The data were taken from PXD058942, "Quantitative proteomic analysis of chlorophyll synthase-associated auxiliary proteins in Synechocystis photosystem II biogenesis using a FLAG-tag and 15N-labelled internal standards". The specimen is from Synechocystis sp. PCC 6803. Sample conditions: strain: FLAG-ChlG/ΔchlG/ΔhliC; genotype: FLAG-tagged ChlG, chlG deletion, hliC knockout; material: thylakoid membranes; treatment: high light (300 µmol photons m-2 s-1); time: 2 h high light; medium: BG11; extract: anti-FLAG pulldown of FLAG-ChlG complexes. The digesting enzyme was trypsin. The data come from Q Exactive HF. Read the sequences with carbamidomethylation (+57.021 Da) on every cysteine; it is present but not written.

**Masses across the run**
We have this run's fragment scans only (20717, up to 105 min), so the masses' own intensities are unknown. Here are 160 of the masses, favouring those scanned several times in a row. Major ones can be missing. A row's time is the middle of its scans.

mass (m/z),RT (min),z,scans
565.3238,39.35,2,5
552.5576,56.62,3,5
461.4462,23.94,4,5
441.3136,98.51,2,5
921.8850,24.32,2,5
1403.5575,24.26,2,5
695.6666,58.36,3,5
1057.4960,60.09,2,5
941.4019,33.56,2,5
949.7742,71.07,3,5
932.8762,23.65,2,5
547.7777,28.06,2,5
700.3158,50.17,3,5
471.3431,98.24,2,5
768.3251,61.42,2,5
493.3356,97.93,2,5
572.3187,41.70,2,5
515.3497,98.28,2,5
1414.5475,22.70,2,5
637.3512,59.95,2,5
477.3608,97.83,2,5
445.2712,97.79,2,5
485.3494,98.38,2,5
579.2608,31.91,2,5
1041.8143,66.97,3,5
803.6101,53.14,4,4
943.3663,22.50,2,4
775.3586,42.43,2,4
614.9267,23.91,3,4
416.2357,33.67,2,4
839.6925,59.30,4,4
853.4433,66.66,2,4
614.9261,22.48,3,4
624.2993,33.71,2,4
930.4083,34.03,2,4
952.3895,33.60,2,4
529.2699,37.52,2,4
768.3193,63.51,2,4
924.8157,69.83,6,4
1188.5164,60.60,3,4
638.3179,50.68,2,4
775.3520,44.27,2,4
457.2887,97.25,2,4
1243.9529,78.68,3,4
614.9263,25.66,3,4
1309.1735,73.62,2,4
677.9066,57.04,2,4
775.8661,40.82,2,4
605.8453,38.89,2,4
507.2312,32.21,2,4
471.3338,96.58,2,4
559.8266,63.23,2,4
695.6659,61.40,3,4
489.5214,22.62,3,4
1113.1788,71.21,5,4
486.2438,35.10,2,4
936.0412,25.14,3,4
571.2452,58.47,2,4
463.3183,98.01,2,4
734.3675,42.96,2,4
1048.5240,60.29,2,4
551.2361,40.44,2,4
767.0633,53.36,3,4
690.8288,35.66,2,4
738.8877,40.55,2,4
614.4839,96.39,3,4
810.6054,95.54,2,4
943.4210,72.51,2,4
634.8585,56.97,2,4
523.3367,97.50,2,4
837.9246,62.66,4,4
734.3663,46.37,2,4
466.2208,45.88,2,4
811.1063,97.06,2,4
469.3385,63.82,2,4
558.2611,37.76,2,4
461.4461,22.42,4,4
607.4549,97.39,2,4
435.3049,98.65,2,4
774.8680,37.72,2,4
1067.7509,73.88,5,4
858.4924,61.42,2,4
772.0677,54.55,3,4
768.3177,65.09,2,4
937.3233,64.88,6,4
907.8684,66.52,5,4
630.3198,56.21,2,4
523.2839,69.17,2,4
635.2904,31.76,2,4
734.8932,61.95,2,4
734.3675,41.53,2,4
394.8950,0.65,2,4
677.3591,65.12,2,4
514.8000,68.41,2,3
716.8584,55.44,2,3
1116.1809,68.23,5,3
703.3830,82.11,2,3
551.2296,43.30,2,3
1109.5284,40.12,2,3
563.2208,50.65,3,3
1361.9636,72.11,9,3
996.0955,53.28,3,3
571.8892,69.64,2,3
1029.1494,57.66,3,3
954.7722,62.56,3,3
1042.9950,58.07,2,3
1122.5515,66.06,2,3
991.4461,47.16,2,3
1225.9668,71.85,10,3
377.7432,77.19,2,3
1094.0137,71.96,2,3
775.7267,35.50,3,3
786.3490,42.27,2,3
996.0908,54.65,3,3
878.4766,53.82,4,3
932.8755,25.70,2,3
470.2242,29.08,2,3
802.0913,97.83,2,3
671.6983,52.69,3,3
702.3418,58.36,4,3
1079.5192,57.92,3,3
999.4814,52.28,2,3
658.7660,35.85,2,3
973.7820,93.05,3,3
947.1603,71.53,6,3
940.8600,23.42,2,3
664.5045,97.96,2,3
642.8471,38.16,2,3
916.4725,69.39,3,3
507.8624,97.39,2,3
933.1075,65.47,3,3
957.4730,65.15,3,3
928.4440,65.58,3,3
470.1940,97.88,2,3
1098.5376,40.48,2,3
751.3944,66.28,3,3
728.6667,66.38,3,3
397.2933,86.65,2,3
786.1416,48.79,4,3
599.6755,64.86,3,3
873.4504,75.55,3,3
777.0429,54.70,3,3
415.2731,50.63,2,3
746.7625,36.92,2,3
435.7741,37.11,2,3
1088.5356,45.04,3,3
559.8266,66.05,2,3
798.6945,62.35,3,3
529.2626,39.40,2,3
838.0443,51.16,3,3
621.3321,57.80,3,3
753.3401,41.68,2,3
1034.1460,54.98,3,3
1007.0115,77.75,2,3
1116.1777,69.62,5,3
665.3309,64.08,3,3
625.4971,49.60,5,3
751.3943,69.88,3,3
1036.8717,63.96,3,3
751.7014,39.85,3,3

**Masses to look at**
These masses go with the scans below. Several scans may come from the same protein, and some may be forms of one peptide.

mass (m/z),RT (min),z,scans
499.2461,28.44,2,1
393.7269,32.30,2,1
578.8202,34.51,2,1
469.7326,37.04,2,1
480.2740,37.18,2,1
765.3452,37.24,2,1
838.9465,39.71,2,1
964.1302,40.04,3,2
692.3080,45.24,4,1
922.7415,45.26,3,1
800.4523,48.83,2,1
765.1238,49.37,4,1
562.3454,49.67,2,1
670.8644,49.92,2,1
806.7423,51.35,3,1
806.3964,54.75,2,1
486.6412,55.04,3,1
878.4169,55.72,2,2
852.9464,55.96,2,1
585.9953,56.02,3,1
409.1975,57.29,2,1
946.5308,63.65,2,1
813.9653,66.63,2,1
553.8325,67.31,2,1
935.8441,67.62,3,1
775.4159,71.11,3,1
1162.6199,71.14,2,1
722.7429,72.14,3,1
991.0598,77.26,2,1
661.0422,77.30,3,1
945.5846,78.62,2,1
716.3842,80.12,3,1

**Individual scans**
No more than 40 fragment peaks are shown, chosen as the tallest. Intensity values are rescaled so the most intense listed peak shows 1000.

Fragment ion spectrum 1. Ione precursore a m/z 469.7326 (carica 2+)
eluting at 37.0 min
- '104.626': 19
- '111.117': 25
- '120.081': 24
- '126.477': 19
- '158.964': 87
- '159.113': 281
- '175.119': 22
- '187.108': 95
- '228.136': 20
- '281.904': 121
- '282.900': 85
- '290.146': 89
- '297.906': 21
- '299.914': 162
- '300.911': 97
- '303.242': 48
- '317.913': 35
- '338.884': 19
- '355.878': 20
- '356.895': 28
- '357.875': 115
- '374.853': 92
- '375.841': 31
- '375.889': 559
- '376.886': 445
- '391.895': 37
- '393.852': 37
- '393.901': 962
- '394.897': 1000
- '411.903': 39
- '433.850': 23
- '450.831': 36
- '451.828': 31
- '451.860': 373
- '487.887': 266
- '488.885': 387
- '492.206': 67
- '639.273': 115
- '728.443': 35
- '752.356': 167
Sequences that fit:
1. SVIFSDDR	likely, 75%
Labelled peaks:
159.11: a2
752.36: y6
639.27: y5
187.11: b2
290.15: y2
492.21: y4
120.08: immonium F
175.12: y1

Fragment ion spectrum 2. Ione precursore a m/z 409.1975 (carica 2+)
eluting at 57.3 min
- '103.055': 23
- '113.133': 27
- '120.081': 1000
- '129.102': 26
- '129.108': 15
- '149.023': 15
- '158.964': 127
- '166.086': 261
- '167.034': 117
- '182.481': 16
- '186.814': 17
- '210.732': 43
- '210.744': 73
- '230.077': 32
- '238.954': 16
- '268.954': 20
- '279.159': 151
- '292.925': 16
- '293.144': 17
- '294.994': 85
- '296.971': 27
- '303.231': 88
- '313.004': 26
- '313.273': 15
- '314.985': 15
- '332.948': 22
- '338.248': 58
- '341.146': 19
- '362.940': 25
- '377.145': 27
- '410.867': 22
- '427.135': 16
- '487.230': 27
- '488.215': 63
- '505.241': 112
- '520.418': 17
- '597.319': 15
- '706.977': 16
Sequences that fit: no peptide assigned

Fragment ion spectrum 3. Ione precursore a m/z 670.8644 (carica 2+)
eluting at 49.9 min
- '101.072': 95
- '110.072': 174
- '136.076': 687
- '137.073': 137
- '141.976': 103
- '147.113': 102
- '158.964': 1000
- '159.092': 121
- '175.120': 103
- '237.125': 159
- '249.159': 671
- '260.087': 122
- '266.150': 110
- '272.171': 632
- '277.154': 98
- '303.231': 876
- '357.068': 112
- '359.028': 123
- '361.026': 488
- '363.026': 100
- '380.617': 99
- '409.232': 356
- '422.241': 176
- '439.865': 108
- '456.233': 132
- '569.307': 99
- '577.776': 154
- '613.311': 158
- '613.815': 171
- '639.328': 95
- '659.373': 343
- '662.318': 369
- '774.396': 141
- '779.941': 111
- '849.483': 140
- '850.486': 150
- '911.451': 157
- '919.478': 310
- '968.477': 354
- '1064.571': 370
Sequences that fit:
1. LYSQSINLFQK	very likely, 90%
Labelled peaks:
136.08: immonium Y
249.16: a2
1064.57: y9
919.48: b8
422.24: y3
850.49: y7 iso1
849.48: y7
147.11: y1
277.15: b2
101.07: immonium Q

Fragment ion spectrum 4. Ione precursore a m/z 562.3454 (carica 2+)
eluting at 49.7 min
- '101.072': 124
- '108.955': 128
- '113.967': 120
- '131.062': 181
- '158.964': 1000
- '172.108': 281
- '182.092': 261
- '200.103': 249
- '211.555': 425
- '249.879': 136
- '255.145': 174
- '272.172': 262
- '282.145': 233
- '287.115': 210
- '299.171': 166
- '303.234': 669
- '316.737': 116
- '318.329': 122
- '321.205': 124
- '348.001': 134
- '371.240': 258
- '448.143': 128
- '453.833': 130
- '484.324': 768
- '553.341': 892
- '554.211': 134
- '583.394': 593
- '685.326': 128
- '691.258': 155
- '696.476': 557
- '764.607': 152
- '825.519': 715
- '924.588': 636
Sequences that fit:
1. QAVELVIVPR	near certain, 99%
Labelled peaks:
553.34: p-H2O^2
484.32: y4
825.52: y7
924.59: y8
583.39: y5
696.48: y6
172.11: a2
272.17: y2
182.09: b2-H2O
371.24: y3
200.10: b2
282.15: b3-NH3
255.15: y2-NH3
299.17: b3
101.07: a1

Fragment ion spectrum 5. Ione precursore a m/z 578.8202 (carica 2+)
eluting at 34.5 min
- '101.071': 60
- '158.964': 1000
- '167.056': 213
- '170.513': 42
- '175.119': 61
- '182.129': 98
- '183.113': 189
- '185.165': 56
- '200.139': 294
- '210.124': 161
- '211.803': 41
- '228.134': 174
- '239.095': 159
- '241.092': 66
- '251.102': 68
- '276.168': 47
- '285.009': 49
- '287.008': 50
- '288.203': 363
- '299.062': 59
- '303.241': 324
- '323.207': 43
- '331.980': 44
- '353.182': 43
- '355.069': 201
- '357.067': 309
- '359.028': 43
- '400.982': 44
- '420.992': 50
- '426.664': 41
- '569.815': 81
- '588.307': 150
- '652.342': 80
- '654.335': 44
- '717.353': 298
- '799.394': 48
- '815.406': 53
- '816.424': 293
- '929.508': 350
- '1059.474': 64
Sequences that fit:
1. QVIVEQGDIR	near certain, 99%
Labelled peaks:
288.20: y2
929.51: y8
717.35: y6
200.14: a2
816.42: y7
228.13: b2
210.12: b2-H2O
588.31: y5
569.82: p-H2O^2
175.12: y1
101.07: a1
799.39: y7-NH3
323.21: b3-H2O

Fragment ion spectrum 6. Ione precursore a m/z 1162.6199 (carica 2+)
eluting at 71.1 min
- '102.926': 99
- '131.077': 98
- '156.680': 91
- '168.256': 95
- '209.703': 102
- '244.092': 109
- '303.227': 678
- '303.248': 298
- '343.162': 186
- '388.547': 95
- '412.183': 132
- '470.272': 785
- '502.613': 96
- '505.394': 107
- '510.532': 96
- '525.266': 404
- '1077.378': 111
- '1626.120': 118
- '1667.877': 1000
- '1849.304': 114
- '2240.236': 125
Sequences that fit:
1. DQVSLIPFQGENAEVLLPPTR as its M+1 isotope	toss-up, 60%
Labelled peaks:
1667.88: y15
470.27: y4
525.27: b5-H2O
343.16: b3
412.18: b4-H2O
244.09: b2

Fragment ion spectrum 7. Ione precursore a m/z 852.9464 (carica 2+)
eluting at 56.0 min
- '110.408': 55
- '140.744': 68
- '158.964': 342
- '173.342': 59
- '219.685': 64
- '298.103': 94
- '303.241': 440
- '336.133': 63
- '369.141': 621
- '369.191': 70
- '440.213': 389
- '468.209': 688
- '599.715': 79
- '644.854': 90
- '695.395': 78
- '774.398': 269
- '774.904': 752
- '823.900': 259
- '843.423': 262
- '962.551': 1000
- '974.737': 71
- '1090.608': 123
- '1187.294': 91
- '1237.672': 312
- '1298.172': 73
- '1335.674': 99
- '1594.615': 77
Sequences that fit:
1. [Gln->pyro-Glu]-QGEAVFQPGLLAQAHR	very likely, 90%
Labelled peaks:
962.55: y9
468.21: b5
369.14: b4
440.21: a5
1237.67: y11
1090.61: y10
298.10: b3
695.40: y6

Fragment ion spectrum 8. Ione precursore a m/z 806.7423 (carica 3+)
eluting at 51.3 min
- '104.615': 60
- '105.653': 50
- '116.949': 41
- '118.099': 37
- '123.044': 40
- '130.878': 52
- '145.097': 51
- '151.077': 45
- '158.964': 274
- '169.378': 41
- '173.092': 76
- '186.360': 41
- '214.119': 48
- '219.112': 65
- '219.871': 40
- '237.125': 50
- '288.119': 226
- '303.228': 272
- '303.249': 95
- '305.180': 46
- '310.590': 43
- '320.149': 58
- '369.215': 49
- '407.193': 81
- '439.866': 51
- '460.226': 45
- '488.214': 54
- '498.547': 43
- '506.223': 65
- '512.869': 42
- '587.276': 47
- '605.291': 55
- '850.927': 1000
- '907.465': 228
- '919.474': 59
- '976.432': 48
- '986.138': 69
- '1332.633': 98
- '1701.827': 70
Sequences that fit:
1. TADFAVIPTGISDQSGDRPELTK	very likely, 90%
Labelled peaks:
850.93: y16^2
907.47: y17^2
288.12: b3
1332.63: y12
173.09: b2
506.22: b5
219.11: FA internal
605.29: b6
488.21: b5-H2O
145.10: a2
369.22: IPTG internal
587.28: b6-H2O

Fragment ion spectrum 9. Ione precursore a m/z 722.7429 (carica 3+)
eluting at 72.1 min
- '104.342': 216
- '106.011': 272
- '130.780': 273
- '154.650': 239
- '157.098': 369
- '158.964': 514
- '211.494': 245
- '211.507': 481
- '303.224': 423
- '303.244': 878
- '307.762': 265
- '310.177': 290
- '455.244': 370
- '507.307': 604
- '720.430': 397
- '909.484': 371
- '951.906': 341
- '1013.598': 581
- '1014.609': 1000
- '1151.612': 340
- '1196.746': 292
Sequences that fit:
1. SPIDLVHFIEPPVPSLIYK as its M+2 isotope	toss-up, 60%
Labelled peaks:
1014.61: y9 iso1
507.31: y9^2
1013.60: y9
720.43: y6
909.48: b8
455.24: b8^2
157.10: a2
1151.61: b10
310.18: y2

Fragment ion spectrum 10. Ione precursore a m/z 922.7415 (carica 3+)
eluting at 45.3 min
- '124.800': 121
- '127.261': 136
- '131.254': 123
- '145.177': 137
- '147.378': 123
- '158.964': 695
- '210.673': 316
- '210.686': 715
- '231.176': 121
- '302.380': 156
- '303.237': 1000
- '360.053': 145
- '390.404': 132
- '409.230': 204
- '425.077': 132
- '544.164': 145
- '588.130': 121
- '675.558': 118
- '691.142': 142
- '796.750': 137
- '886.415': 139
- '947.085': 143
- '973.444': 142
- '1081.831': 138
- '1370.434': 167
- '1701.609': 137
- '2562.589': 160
Sequences that fit:
1. QVHSFFEDSQDLETESQGYEPHR as its M+1 isotope	toss-up, 60%
Labelled peaks:
409.23: y3
973.44: y8
886.42: y7

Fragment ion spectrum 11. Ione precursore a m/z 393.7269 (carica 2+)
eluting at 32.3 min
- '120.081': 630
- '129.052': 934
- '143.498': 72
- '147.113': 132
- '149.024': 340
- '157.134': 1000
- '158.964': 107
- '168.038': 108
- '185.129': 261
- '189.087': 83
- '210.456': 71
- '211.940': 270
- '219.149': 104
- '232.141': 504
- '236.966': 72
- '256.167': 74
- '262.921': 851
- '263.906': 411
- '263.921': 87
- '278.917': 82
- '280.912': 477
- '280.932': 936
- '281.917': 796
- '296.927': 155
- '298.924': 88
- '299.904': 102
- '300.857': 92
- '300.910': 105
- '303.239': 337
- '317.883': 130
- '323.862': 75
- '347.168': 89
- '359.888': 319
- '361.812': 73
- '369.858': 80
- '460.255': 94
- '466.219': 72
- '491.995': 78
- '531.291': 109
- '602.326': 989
Sequences that fit:
1. AIAALDGR	near certain, 98%
Labelled peaks:
157.13: a2
602.33: y6
232.14: y2
185.13: b2
531.29: y5
460.26: y4
347.17: y3
256.17: b3

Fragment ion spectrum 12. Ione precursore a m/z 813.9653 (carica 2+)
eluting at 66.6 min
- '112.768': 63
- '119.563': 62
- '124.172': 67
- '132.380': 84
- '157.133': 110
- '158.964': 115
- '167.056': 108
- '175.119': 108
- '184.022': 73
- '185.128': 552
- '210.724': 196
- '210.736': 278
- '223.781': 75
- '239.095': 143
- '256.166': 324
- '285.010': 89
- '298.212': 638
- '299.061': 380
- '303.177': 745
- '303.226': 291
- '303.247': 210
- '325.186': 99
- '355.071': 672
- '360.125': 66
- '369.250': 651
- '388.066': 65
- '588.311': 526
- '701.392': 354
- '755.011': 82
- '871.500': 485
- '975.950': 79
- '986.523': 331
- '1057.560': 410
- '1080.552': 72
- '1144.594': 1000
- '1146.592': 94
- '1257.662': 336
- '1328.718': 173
Sequences that fit:
1. IAIALSADGILGLDQR as its M+1 isotope	near certain, 99%
Labelled peaks:
1144.59: y11
303.18: y2
369.25: b4
298.21: b3
185.13: b2
588.31: y5
871.50: y8
1057.56: y10
701.39: y6
986.52: y9
256.17: AIA internal
1328.72: y13
157.13: a2
175.12: y1

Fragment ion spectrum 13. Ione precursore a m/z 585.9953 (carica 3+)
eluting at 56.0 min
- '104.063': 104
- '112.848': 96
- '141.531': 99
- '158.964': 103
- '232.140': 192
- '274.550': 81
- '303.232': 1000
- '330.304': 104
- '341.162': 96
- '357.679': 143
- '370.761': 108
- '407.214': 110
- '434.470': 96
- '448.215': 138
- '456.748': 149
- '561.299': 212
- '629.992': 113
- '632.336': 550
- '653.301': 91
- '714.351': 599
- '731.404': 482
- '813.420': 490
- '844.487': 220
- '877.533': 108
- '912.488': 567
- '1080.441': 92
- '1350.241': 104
Sequences that fit:
1. RSGDIGQVVIVAITDGR	near certain, 99%
Labelled peaks:
714.35: b7
912.49: b9
632.34: y6
813.42: b8
731.40: y7
844.49: y8
561.30: y5
232.14: y2
456.75: b9^2
357.68: b7^2
448.22: y4
407.21: b8^2

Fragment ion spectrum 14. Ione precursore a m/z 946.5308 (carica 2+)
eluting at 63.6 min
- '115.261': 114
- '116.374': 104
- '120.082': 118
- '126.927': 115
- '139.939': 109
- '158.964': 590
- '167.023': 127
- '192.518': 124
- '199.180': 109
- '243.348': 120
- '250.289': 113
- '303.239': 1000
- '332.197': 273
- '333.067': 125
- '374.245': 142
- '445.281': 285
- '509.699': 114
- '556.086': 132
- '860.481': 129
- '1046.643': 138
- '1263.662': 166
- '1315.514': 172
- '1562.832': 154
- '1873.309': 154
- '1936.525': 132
Sequences that fit:
1. ILFALATSNTPVILM[Oxidation]GSK	toss-up, 60%
Labelled peaks:
445.28: b4
1263.66: y12
374.25: b3
860.48: y8
120.08: immonium F
199.18: a2

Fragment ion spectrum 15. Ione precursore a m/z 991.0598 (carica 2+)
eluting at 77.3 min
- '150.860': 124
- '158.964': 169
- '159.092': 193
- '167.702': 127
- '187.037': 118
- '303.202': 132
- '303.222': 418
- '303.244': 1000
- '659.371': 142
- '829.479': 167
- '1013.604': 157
Sequences that fit:
1. VLWLDQNVAIAVDQIVGK	toss-up, 60%
Labelled peaks:
159.09: immonium W
829.48: y8
1013.60: y10
659.37: y6
303.20: y3

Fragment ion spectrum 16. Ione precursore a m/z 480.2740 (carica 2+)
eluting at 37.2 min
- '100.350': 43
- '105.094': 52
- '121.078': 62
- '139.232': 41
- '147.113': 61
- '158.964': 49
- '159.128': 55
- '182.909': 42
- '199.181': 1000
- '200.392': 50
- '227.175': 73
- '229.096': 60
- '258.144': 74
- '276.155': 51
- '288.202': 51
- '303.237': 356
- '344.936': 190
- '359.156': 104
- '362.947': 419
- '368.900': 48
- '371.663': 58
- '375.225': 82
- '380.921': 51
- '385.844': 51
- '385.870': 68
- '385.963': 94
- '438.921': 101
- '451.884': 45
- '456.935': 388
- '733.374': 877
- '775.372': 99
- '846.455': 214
Sequences that fit:
1. LLGSVDVEK	near certain, 99%
Labelled peaks:
199.18: a2
733.37: y7
846.46: y8
359.16: GSVD internal
375.23: y3
258.14: y2-H2O
227.18: b2
147.11: y1
276.16: y2

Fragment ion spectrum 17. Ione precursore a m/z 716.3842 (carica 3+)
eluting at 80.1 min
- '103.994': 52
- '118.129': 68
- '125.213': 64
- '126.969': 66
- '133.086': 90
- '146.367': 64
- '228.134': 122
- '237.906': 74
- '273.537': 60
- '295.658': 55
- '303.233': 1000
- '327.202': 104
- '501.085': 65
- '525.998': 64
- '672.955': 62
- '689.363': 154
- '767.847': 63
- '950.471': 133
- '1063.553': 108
Sequences that fit:
1. INVLNQATEVINFWQDLK as its M+2 isotope	very likely, 90%
Labelled peaks:
689.36: y5
950.47: y7
228.13: b2
1063.55: y8
327.20: b3

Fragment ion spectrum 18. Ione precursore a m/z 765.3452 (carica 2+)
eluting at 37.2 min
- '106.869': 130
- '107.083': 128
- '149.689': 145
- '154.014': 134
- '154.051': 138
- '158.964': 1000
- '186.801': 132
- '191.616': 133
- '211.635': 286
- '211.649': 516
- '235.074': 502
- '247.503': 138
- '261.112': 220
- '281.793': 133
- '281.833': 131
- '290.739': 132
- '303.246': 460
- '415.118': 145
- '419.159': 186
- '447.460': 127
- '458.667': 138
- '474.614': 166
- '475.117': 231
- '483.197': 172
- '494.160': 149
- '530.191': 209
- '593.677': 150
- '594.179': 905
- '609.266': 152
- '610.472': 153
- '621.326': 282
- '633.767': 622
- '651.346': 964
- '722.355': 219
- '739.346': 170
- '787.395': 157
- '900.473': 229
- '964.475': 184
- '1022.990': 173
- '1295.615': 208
Sequences that fit:
1. SM[Oxidation]TTELEITEGM[Oxidation]R	very likely, 90%
Labelled peaks:
235.07: b2
900.47: y8-CH4SO
722.36: y6
1295.62: y11
419.16: b4-H2O
964.48: y8
787.40: y7-CH4SO
609.27: y5

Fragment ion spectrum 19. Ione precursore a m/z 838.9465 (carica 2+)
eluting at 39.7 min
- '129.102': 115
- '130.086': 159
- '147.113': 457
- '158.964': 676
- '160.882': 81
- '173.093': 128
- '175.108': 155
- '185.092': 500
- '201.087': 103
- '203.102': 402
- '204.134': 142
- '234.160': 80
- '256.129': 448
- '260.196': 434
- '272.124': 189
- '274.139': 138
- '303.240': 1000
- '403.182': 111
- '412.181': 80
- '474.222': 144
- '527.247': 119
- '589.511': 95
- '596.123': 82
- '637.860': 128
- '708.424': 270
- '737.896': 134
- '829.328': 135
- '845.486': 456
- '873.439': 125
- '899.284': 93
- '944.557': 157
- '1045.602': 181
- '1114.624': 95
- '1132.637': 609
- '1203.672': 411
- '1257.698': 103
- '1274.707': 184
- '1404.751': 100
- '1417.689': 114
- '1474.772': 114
Sequences that fit:
1. TTAEAASTVHTSFILK	near certain, 99%
Labelled peaks:
1132.64: y10
185.09: b2-H2O
147.11: y1
845.49: y7
256.13: b3-H2O
260.20: y2
1203.67: y11
203.10: b2
708.42: y6
272.12: AEA internal
1274.71: y12
1045.60: y9
130.09: y1-NH3
944.56: y8
175.11: a2
474.22: b5
274.14: b3
737.90: y14^2
637.86: y12^2
173.09: TA internal
527.25: b6-H2O
129.10: y1-H2O
1417.69: b14
403.18: b4
201.09: AE internal
1114.62: y10-H2O

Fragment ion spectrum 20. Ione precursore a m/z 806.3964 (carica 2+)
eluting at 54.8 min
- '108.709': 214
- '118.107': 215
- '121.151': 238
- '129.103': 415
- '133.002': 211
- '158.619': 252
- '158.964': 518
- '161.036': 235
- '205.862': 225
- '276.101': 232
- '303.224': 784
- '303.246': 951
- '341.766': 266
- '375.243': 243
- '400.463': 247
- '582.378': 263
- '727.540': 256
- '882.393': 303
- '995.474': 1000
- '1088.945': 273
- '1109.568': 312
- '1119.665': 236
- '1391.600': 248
Sequences that fit:
1. GAVM[Oxidation]QLLTEAYENR as its M+1 isotope	toss-up, 60%
Labelled peaks:
995.47: y8
882.39: y7

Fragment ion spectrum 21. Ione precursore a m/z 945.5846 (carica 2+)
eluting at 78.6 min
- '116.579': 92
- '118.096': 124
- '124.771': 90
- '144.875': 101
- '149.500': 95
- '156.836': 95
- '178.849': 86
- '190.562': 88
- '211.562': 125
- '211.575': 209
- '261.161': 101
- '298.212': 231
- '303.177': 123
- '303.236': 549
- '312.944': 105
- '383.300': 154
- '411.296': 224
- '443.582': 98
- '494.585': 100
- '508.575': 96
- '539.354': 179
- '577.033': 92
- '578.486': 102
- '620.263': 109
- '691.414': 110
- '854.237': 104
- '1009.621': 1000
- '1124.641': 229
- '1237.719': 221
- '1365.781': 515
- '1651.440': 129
Sequences that fit:
1. LALLLGAIDPGLGGIVIAGR as its M+1 isotope	very likely, 90%
Labelled peaks:
1009.62: y11
1365.78: y15
298.21: b3
1124.64: y12
411.30: b4
1237.72: y13
383.30: a4
303.18: y3

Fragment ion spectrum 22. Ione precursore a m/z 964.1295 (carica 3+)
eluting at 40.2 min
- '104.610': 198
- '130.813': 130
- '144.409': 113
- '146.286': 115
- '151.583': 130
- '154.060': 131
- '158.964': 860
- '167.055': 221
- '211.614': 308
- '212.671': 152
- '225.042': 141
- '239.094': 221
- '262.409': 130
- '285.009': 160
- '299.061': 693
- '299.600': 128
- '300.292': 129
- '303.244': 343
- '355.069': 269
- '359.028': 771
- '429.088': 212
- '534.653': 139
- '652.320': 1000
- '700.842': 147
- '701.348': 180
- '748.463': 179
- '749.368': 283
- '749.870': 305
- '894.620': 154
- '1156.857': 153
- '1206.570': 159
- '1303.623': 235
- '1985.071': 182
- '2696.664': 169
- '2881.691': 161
Sequences that fit:
1. SVLM[Oxidation]DNPPPPEQAPPPPPPPQNQDEGK as its M+1 isotope	toss-up, 60%
Labelled peaks:
652.32: y12^2
749.87: y14^2 iso1
749.37: y14^2
1303.62: y12
701.35: y13^2 iso1
1206.57: y11
700.84: y13^2

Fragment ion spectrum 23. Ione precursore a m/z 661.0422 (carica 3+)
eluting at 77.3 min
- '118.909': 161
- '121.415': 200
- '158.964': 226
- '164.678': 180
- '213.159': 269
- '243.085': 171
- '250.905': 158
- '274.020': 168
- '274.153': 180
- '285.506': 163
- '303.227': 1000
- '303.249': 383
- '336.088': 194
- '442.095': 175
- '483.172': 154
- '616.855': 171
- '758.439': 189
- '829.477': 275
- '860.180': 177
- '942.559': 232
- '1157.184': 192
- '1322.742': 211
Sequences that fit:
1. VLWLDQNVAIAVDQIVGK	very likely, 90%
Labelled peaks:
829.48: y8
213.16: b2
942.56: y9
1322.74: b12
758.44: y7

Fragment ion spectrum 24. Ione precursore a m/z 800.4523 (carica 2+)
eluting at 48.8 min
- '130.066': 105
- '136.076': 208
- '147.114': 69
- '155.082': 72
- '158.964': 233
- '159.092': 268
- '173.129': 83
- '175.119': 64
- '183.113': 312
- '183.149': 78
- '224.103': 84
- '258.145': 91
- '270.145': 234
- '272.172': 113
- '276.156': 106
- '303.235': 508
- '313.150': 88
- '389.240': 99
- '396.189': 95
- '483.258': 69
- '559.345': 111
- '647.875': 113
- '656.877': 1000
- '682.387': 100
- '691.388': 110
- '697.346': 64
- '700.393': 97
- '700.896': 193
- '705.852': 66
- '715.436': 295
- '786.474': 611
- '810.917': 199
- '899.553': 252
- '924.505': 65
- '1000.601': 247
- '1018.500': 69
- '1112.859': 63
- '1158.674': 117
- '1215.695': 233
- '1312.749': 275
Sequences that fit:
1. VTSPGGTTIAGVAVLEK	near certain, 99%
Labelled peaks:
656.88: y14^2
786.47: y8
183.11: b2-H2O
715.44: y7
1312.75: y14
899.55: y9
1000.60: y10
270.15: b3-H2O
1215.70: y13
1158.67: y12
647.88: y14-H2O^2
559.35: y5
691.39: y15-H2O^2
276.16: y2
389.24: y3
700.39: y15^2
258.15: y2-H2O
313.15: PGGT internal
173.13: a2
155.08: PG internal
147.11: y1

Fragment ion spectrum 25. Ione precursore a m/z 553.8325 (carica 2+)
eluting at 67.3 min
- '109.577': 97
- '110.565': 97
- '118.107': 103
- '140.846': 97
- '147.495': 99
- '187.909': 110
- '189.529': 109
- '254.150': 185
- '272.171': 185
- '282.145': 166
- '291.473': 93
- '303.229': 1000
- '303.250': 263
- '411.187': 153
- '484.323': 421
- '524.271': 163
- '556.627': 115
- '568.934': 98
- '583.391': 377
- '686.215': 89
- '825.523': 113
Against scan 4, this peptide measures about 17.03 Da lighter. Recurring here: that scan's y2, y4, y5 and y7. Shifted by that mass: scan 4's b3 to 282.15.
Sequences that fit:
1. [Gln->pyro-Glu]-QAVELVIVPR	near certain, 99%
Labelled peaks:
484.32: y4
583.39: y5
272.17: y2
254.15: a3
282.15: b3
524.27: b5
411.19: b4
825.52: y7

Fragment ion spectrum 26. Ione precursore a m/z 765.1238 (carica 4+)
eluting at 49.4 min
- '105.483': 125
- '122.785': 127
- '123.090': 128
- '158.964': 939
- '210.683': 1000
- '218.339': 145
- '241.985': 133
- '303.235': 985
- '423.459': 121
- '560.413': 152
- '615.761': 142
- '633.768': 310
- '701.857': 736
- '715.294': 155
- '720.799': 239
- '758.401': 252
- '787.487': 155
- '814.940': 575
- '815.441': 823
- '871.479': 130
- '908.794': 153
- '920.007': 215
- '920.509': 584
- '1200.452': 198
Sequences that fit:
1. EGM[Oxidation]SFQHPCQPLLIATYNPEEGPLRR as its M+1 isotope	toss-up, 60%
Labelled peaks:
815.44: y14^2 iso1
701.86: y12^2
920.51: y16^2 iso1
814.94: y14^2
758.40: y13^2
920.01: y16^2
1200.45: b10-H2O
871.48: y15^2

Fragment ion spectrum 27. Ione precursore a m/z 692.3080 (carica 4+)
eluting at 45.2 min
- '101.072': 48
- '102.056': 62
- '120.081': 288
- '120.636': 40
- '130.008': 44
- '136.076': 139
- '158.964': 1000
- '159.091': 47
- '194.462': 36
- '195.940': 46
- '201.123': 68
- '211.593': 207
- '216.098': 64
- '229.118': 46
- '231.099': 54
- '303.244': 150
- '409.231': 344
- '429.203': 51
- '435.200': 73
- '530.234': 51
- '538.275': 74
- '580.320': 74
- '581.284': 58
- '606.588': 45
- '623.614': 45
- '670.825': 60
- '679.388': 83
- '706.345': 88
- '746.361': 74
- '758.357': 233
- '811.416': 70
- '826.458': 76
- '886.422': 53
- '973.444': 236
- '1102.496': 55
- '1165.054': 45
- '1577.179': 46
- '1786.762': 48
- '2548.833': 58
Sequences that fit:
1. QVHSFFEDSQDLETESQGYEPHR as its M+1 isotope	very likely, 90%
Labelled peaks:
409.23: y3
120.08: immonium F
973.44: y8
758.36: y6
136.08: immonium Y
538.28: y4
746.36: b6
435.20: b4-NH3
201.12: DL-CO internal
216.10: SQ internal
102.06: immonium E
581.28: b5-H2O
1102.50: y9
231.10: ET internal
886.42: y7
429.20: b7-H2O^2
530.23: b9-H2O^2
101.07: a1
229.12: DL internal

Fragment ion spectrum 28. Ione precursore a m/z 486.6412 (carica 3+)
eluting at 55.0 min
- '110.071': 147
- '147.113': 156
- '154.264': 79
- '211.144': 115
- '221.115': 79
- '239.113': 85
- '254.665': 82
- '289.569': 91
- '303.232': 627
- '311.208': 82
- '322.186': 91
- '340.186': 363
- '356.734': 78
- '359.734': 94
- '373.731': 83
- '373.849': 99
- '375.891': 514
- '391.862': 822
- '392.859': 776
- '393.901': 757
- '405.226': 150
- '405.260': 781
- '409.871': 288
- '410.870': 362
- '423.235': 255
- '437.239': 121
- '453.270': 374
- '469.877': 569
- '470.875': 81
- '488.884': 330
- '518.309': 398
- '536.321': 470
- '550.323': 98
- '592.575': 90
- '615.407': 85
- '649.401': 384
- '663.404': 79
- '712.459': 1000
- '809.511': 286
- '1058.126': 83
Sequences that fit:
1. AIHTLLPPIEIIK	near certain, 99%
Labelled peaks:
712.46: y6
405.26: y7^2
536.32: b5
518.31: b5-H2O
649.40: b6
453.27: PIEI internal
340.19: PIE internal
809.51: y7
423.24: b4
147.11: y1
405.23: b4-H2O
110.07: immonium H
437.24: PPIE internal
550.32: PPIEI internal
322.19: b3
615.41: y5
373.73: b7^2
663.40: PPIEII internal
356.73: y6^2

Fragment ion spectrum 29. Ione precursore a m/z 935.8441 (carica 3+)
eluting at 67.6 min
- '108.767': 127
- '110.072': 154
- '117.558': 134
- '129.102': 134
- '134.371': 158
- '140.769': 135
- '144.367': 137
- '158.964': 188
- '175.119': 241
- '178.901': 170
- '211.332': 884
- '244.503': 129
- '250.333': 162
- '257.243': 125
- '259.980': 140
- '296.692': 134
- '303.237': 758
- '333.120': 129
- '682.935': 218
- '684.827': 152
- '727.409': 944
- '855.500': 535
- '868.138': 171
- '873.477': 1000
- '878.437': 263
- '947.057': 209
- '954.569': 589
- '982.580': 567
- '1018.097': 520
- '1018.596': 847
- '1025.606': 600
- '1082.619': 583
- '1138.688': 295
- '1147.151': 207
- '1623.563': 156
Sequences that fit:
1. VSPDNQEAANVSEVLLLAVKPQVLDR as its M+1 isotope	very likely, 90%
Labelled peaks:
873.48: y24^3
727.41: y6
1018.60: y19^2 iso1
1025.61: y9
954.57: y8
1082.62: y20^2
982.58: y18^2
855.50: y7
1018.10: y19^2
1138.69: y10
175.12: y1
682.94: y12^2
947.06: y17^2

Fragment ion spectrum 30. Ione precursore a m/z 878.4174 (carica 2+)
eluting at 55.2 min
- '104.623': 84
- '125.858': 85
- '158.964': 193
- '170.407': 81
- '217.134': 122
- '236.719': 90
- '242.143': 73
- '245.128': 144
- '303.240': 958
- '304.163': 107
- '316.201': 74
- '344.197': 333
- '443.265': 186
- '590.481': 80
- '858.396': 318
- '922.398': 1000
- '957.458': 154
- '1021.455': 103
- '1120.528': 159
Sequences that fit:
1. EYPFVVVPTGTM[Oxidation]DER	very likely, 90%
Labelled peaks:
922.40: y8
344.20: PFV internal
858.40: y8-CH4SO
443.27: PFVV internal
1120.53: y10
957.46: y9-CH4SO
304.16: y2
1021.46: y9

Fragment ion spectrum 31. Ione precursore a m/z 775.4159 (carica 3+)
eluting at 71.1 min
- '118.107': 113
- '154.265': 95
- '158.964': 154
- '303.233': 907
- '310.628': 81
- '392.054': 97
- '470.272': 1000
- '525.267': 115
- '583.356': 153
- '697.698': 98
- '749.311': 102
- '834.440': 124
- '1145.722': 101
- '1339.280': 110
Sequences that fit:
1. DQVSLIPFQGENAEVLLPPTR as its M+1 isotope	toss-up, 60%
Labelled peaks:
470.27: y4
583.36: y5
834.44: y15^2
525.27: b5-H2O

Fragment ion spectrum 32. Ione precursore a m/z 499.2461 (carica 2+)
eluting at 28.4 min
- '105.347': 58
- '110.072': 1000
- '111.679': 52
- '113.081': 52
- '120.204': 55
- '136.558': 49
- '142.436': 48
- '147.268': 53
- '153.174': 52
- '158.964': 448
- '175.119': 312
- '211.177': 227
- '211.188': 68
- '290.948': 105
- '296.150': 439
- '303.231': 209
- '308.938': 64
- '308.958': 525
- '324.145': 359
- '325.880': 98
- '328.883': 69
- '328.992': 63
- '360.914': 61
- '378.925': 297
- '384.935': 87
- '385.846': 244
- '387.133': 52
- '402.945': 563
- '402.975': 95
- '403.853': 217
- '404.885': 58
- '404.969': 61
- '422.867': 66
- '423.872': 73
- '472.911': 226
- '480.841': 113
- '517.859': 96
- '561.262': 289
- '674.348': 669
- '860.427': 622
Sequences that fit:
1. HWIAEADR	very likely, 95%
Labelled peaks:
110.07: immonium H
674.35: y6
860.43: y7
296.15: a2
324.15: b2
175.12: y1
561.26: y5

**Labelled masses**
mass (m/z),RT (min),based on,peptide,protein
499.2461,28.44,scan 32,HWIAEADR,slr0923
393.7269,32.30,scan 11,AIAALDGR,chlD
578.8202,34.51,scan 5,QVIVEQGDIR,chlD
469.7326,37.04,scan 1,SVIFSDDR (uncertain),"chlD, if the peptide is right"
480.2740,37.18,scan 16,LLGSVDVEK,chlD
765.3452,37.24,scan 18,SM[Oxidation]TTELEITEGM[Oxidation]R,groEL1
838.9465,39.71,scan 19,TTAEAASTVHTSFILK,slr0923
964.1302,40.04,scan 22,SVLM[Oxidation]DNPPPPEQAPPPPPPPQNQDEGK as its M+1 isotope (uncertain),"chlD, if the peptide is right"
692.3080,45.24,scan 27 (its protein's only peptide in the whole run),QVHSFFEDSQDLETESQGYEPHR as its M+1 isotope,Slr1472 protein (P74156) (rests on one peptide)
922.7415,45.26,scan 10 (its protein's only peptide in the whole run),QVHSFFEDSQDLETESQGYEPHR as its M+1 isotope (uncertain),"Slr1472 protein (P74156), if the peptide is right (rests on one peptide)"
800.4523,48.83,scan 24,VTSPGGTTIAGVAVLEK,proC
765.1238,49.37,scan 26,EGM[Oxidation]SFQHPCQPLLIATYNPEEGPLRR as its M+1 isotope (uncertain),"chlD, if the peptide is right"
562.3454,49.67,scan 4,QAVELVIVPR,chlD
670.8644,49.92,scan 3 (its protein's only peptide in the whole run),LYSQSINLFQK,ycf37 (rests on one peptide)
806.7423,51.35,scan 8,TADFAVIPTGISDQSGDRPELTK,Slr0907 protein (Q55374)
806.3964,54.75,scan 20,GAVM[Oxidation]QLLTEAYENR as its M+1 isotope (uncertain),"chlD, if the peptide is right"
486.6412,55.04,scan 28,AIHTLLPPIEIIK,chlD
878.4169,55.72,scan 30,EYPFVVVPTGTM[Oxidation]DER,Slr0907 protein (Q55374)
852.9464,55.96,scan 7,[Gln->pyro-Glu]-QGEAVFQPGLLAQAHR,chlD
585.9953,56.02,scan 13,RSGDIGQVVIVAITDGR,chlD
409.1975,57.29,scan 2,unlabelled,-
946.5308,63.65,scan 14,ILFALATSNTPVILM[Oxidation]GSK (uncertain),"Slr0907 protein (Q55374), if the peptide is right"
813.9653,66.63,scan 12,IAIALSADGILGLDQR as its M+1 isotope,chlD
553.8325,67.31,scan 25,[Gln->pyro-Glu]-QAVELVIVPR,chlD
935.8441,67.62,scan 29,VSPDNQEAANVSEVLLLAVKPQVLDR as its M+1 isotope,proC
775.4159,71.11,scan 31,DQVSLIPFQGENAEVLLPPTR as its M+1 isotope (uncertain),"chlD, if the peptide is right"
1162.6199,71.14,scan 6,DQVSLIPFQGENAEVLLPPTR as its M+1 isotope (uncertain),"chlD, if the peptide is right"
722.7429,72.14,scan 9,SPIDLVHFIEPPVPSLIYK as its M+2 isotope (uncertain),"Slr0907 protein (Q55374), if the peptide is right"
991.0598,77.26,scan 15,VLWLDQNVAIAVDQIVGK (uncertain),"slr0923, if the peptide is right"
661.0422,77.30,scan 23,VLWLDQNVAIAVDQIVGK,slr0923
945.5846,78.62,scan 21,LALLLGAIDPGLGGIVIAGR as its M+1 isotope,chlD
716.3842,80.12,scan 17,INVLNQATEVINFWQDLK as its M+2 isotope,slr0923

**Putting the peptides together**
- Scans 4, 5, 7, 11, 12, 13, 16, 21, 25 and 28: 9 peptides of Magnesium-chelatase subunit ChlD (chlD, P72772). These scans cover residues 25-44, 55-67, 118-126, 130-145, 209-224, 300-307, 317-326, 461-470 and 572-588 of its 676 residues. Scans 1, 6, 20, 22, 26 and 31 may belong here too.
- Scans 8 and 30: 2 peptides of Slr0907 protein (slr0907, Q55374). These scans cover residues 274-296 and 647-661 of its 1014 residues. Scans 9 and 14 may belong here too.
- Scans 17, 19, 23 and 32: 4 peptides of Probable small ribosomal subunit protein cS23 (slr0923, Q55385). These scans cover residues 2-35 and 63-88 of its 112 residues. Scan 15 may belong here too.
- Scans 24 and 29: 2 peptides of Pyrroline-5-carboxylate reductase (proC, P74572). These scans cover residues 53-78 and 227-243 of its 267 residues.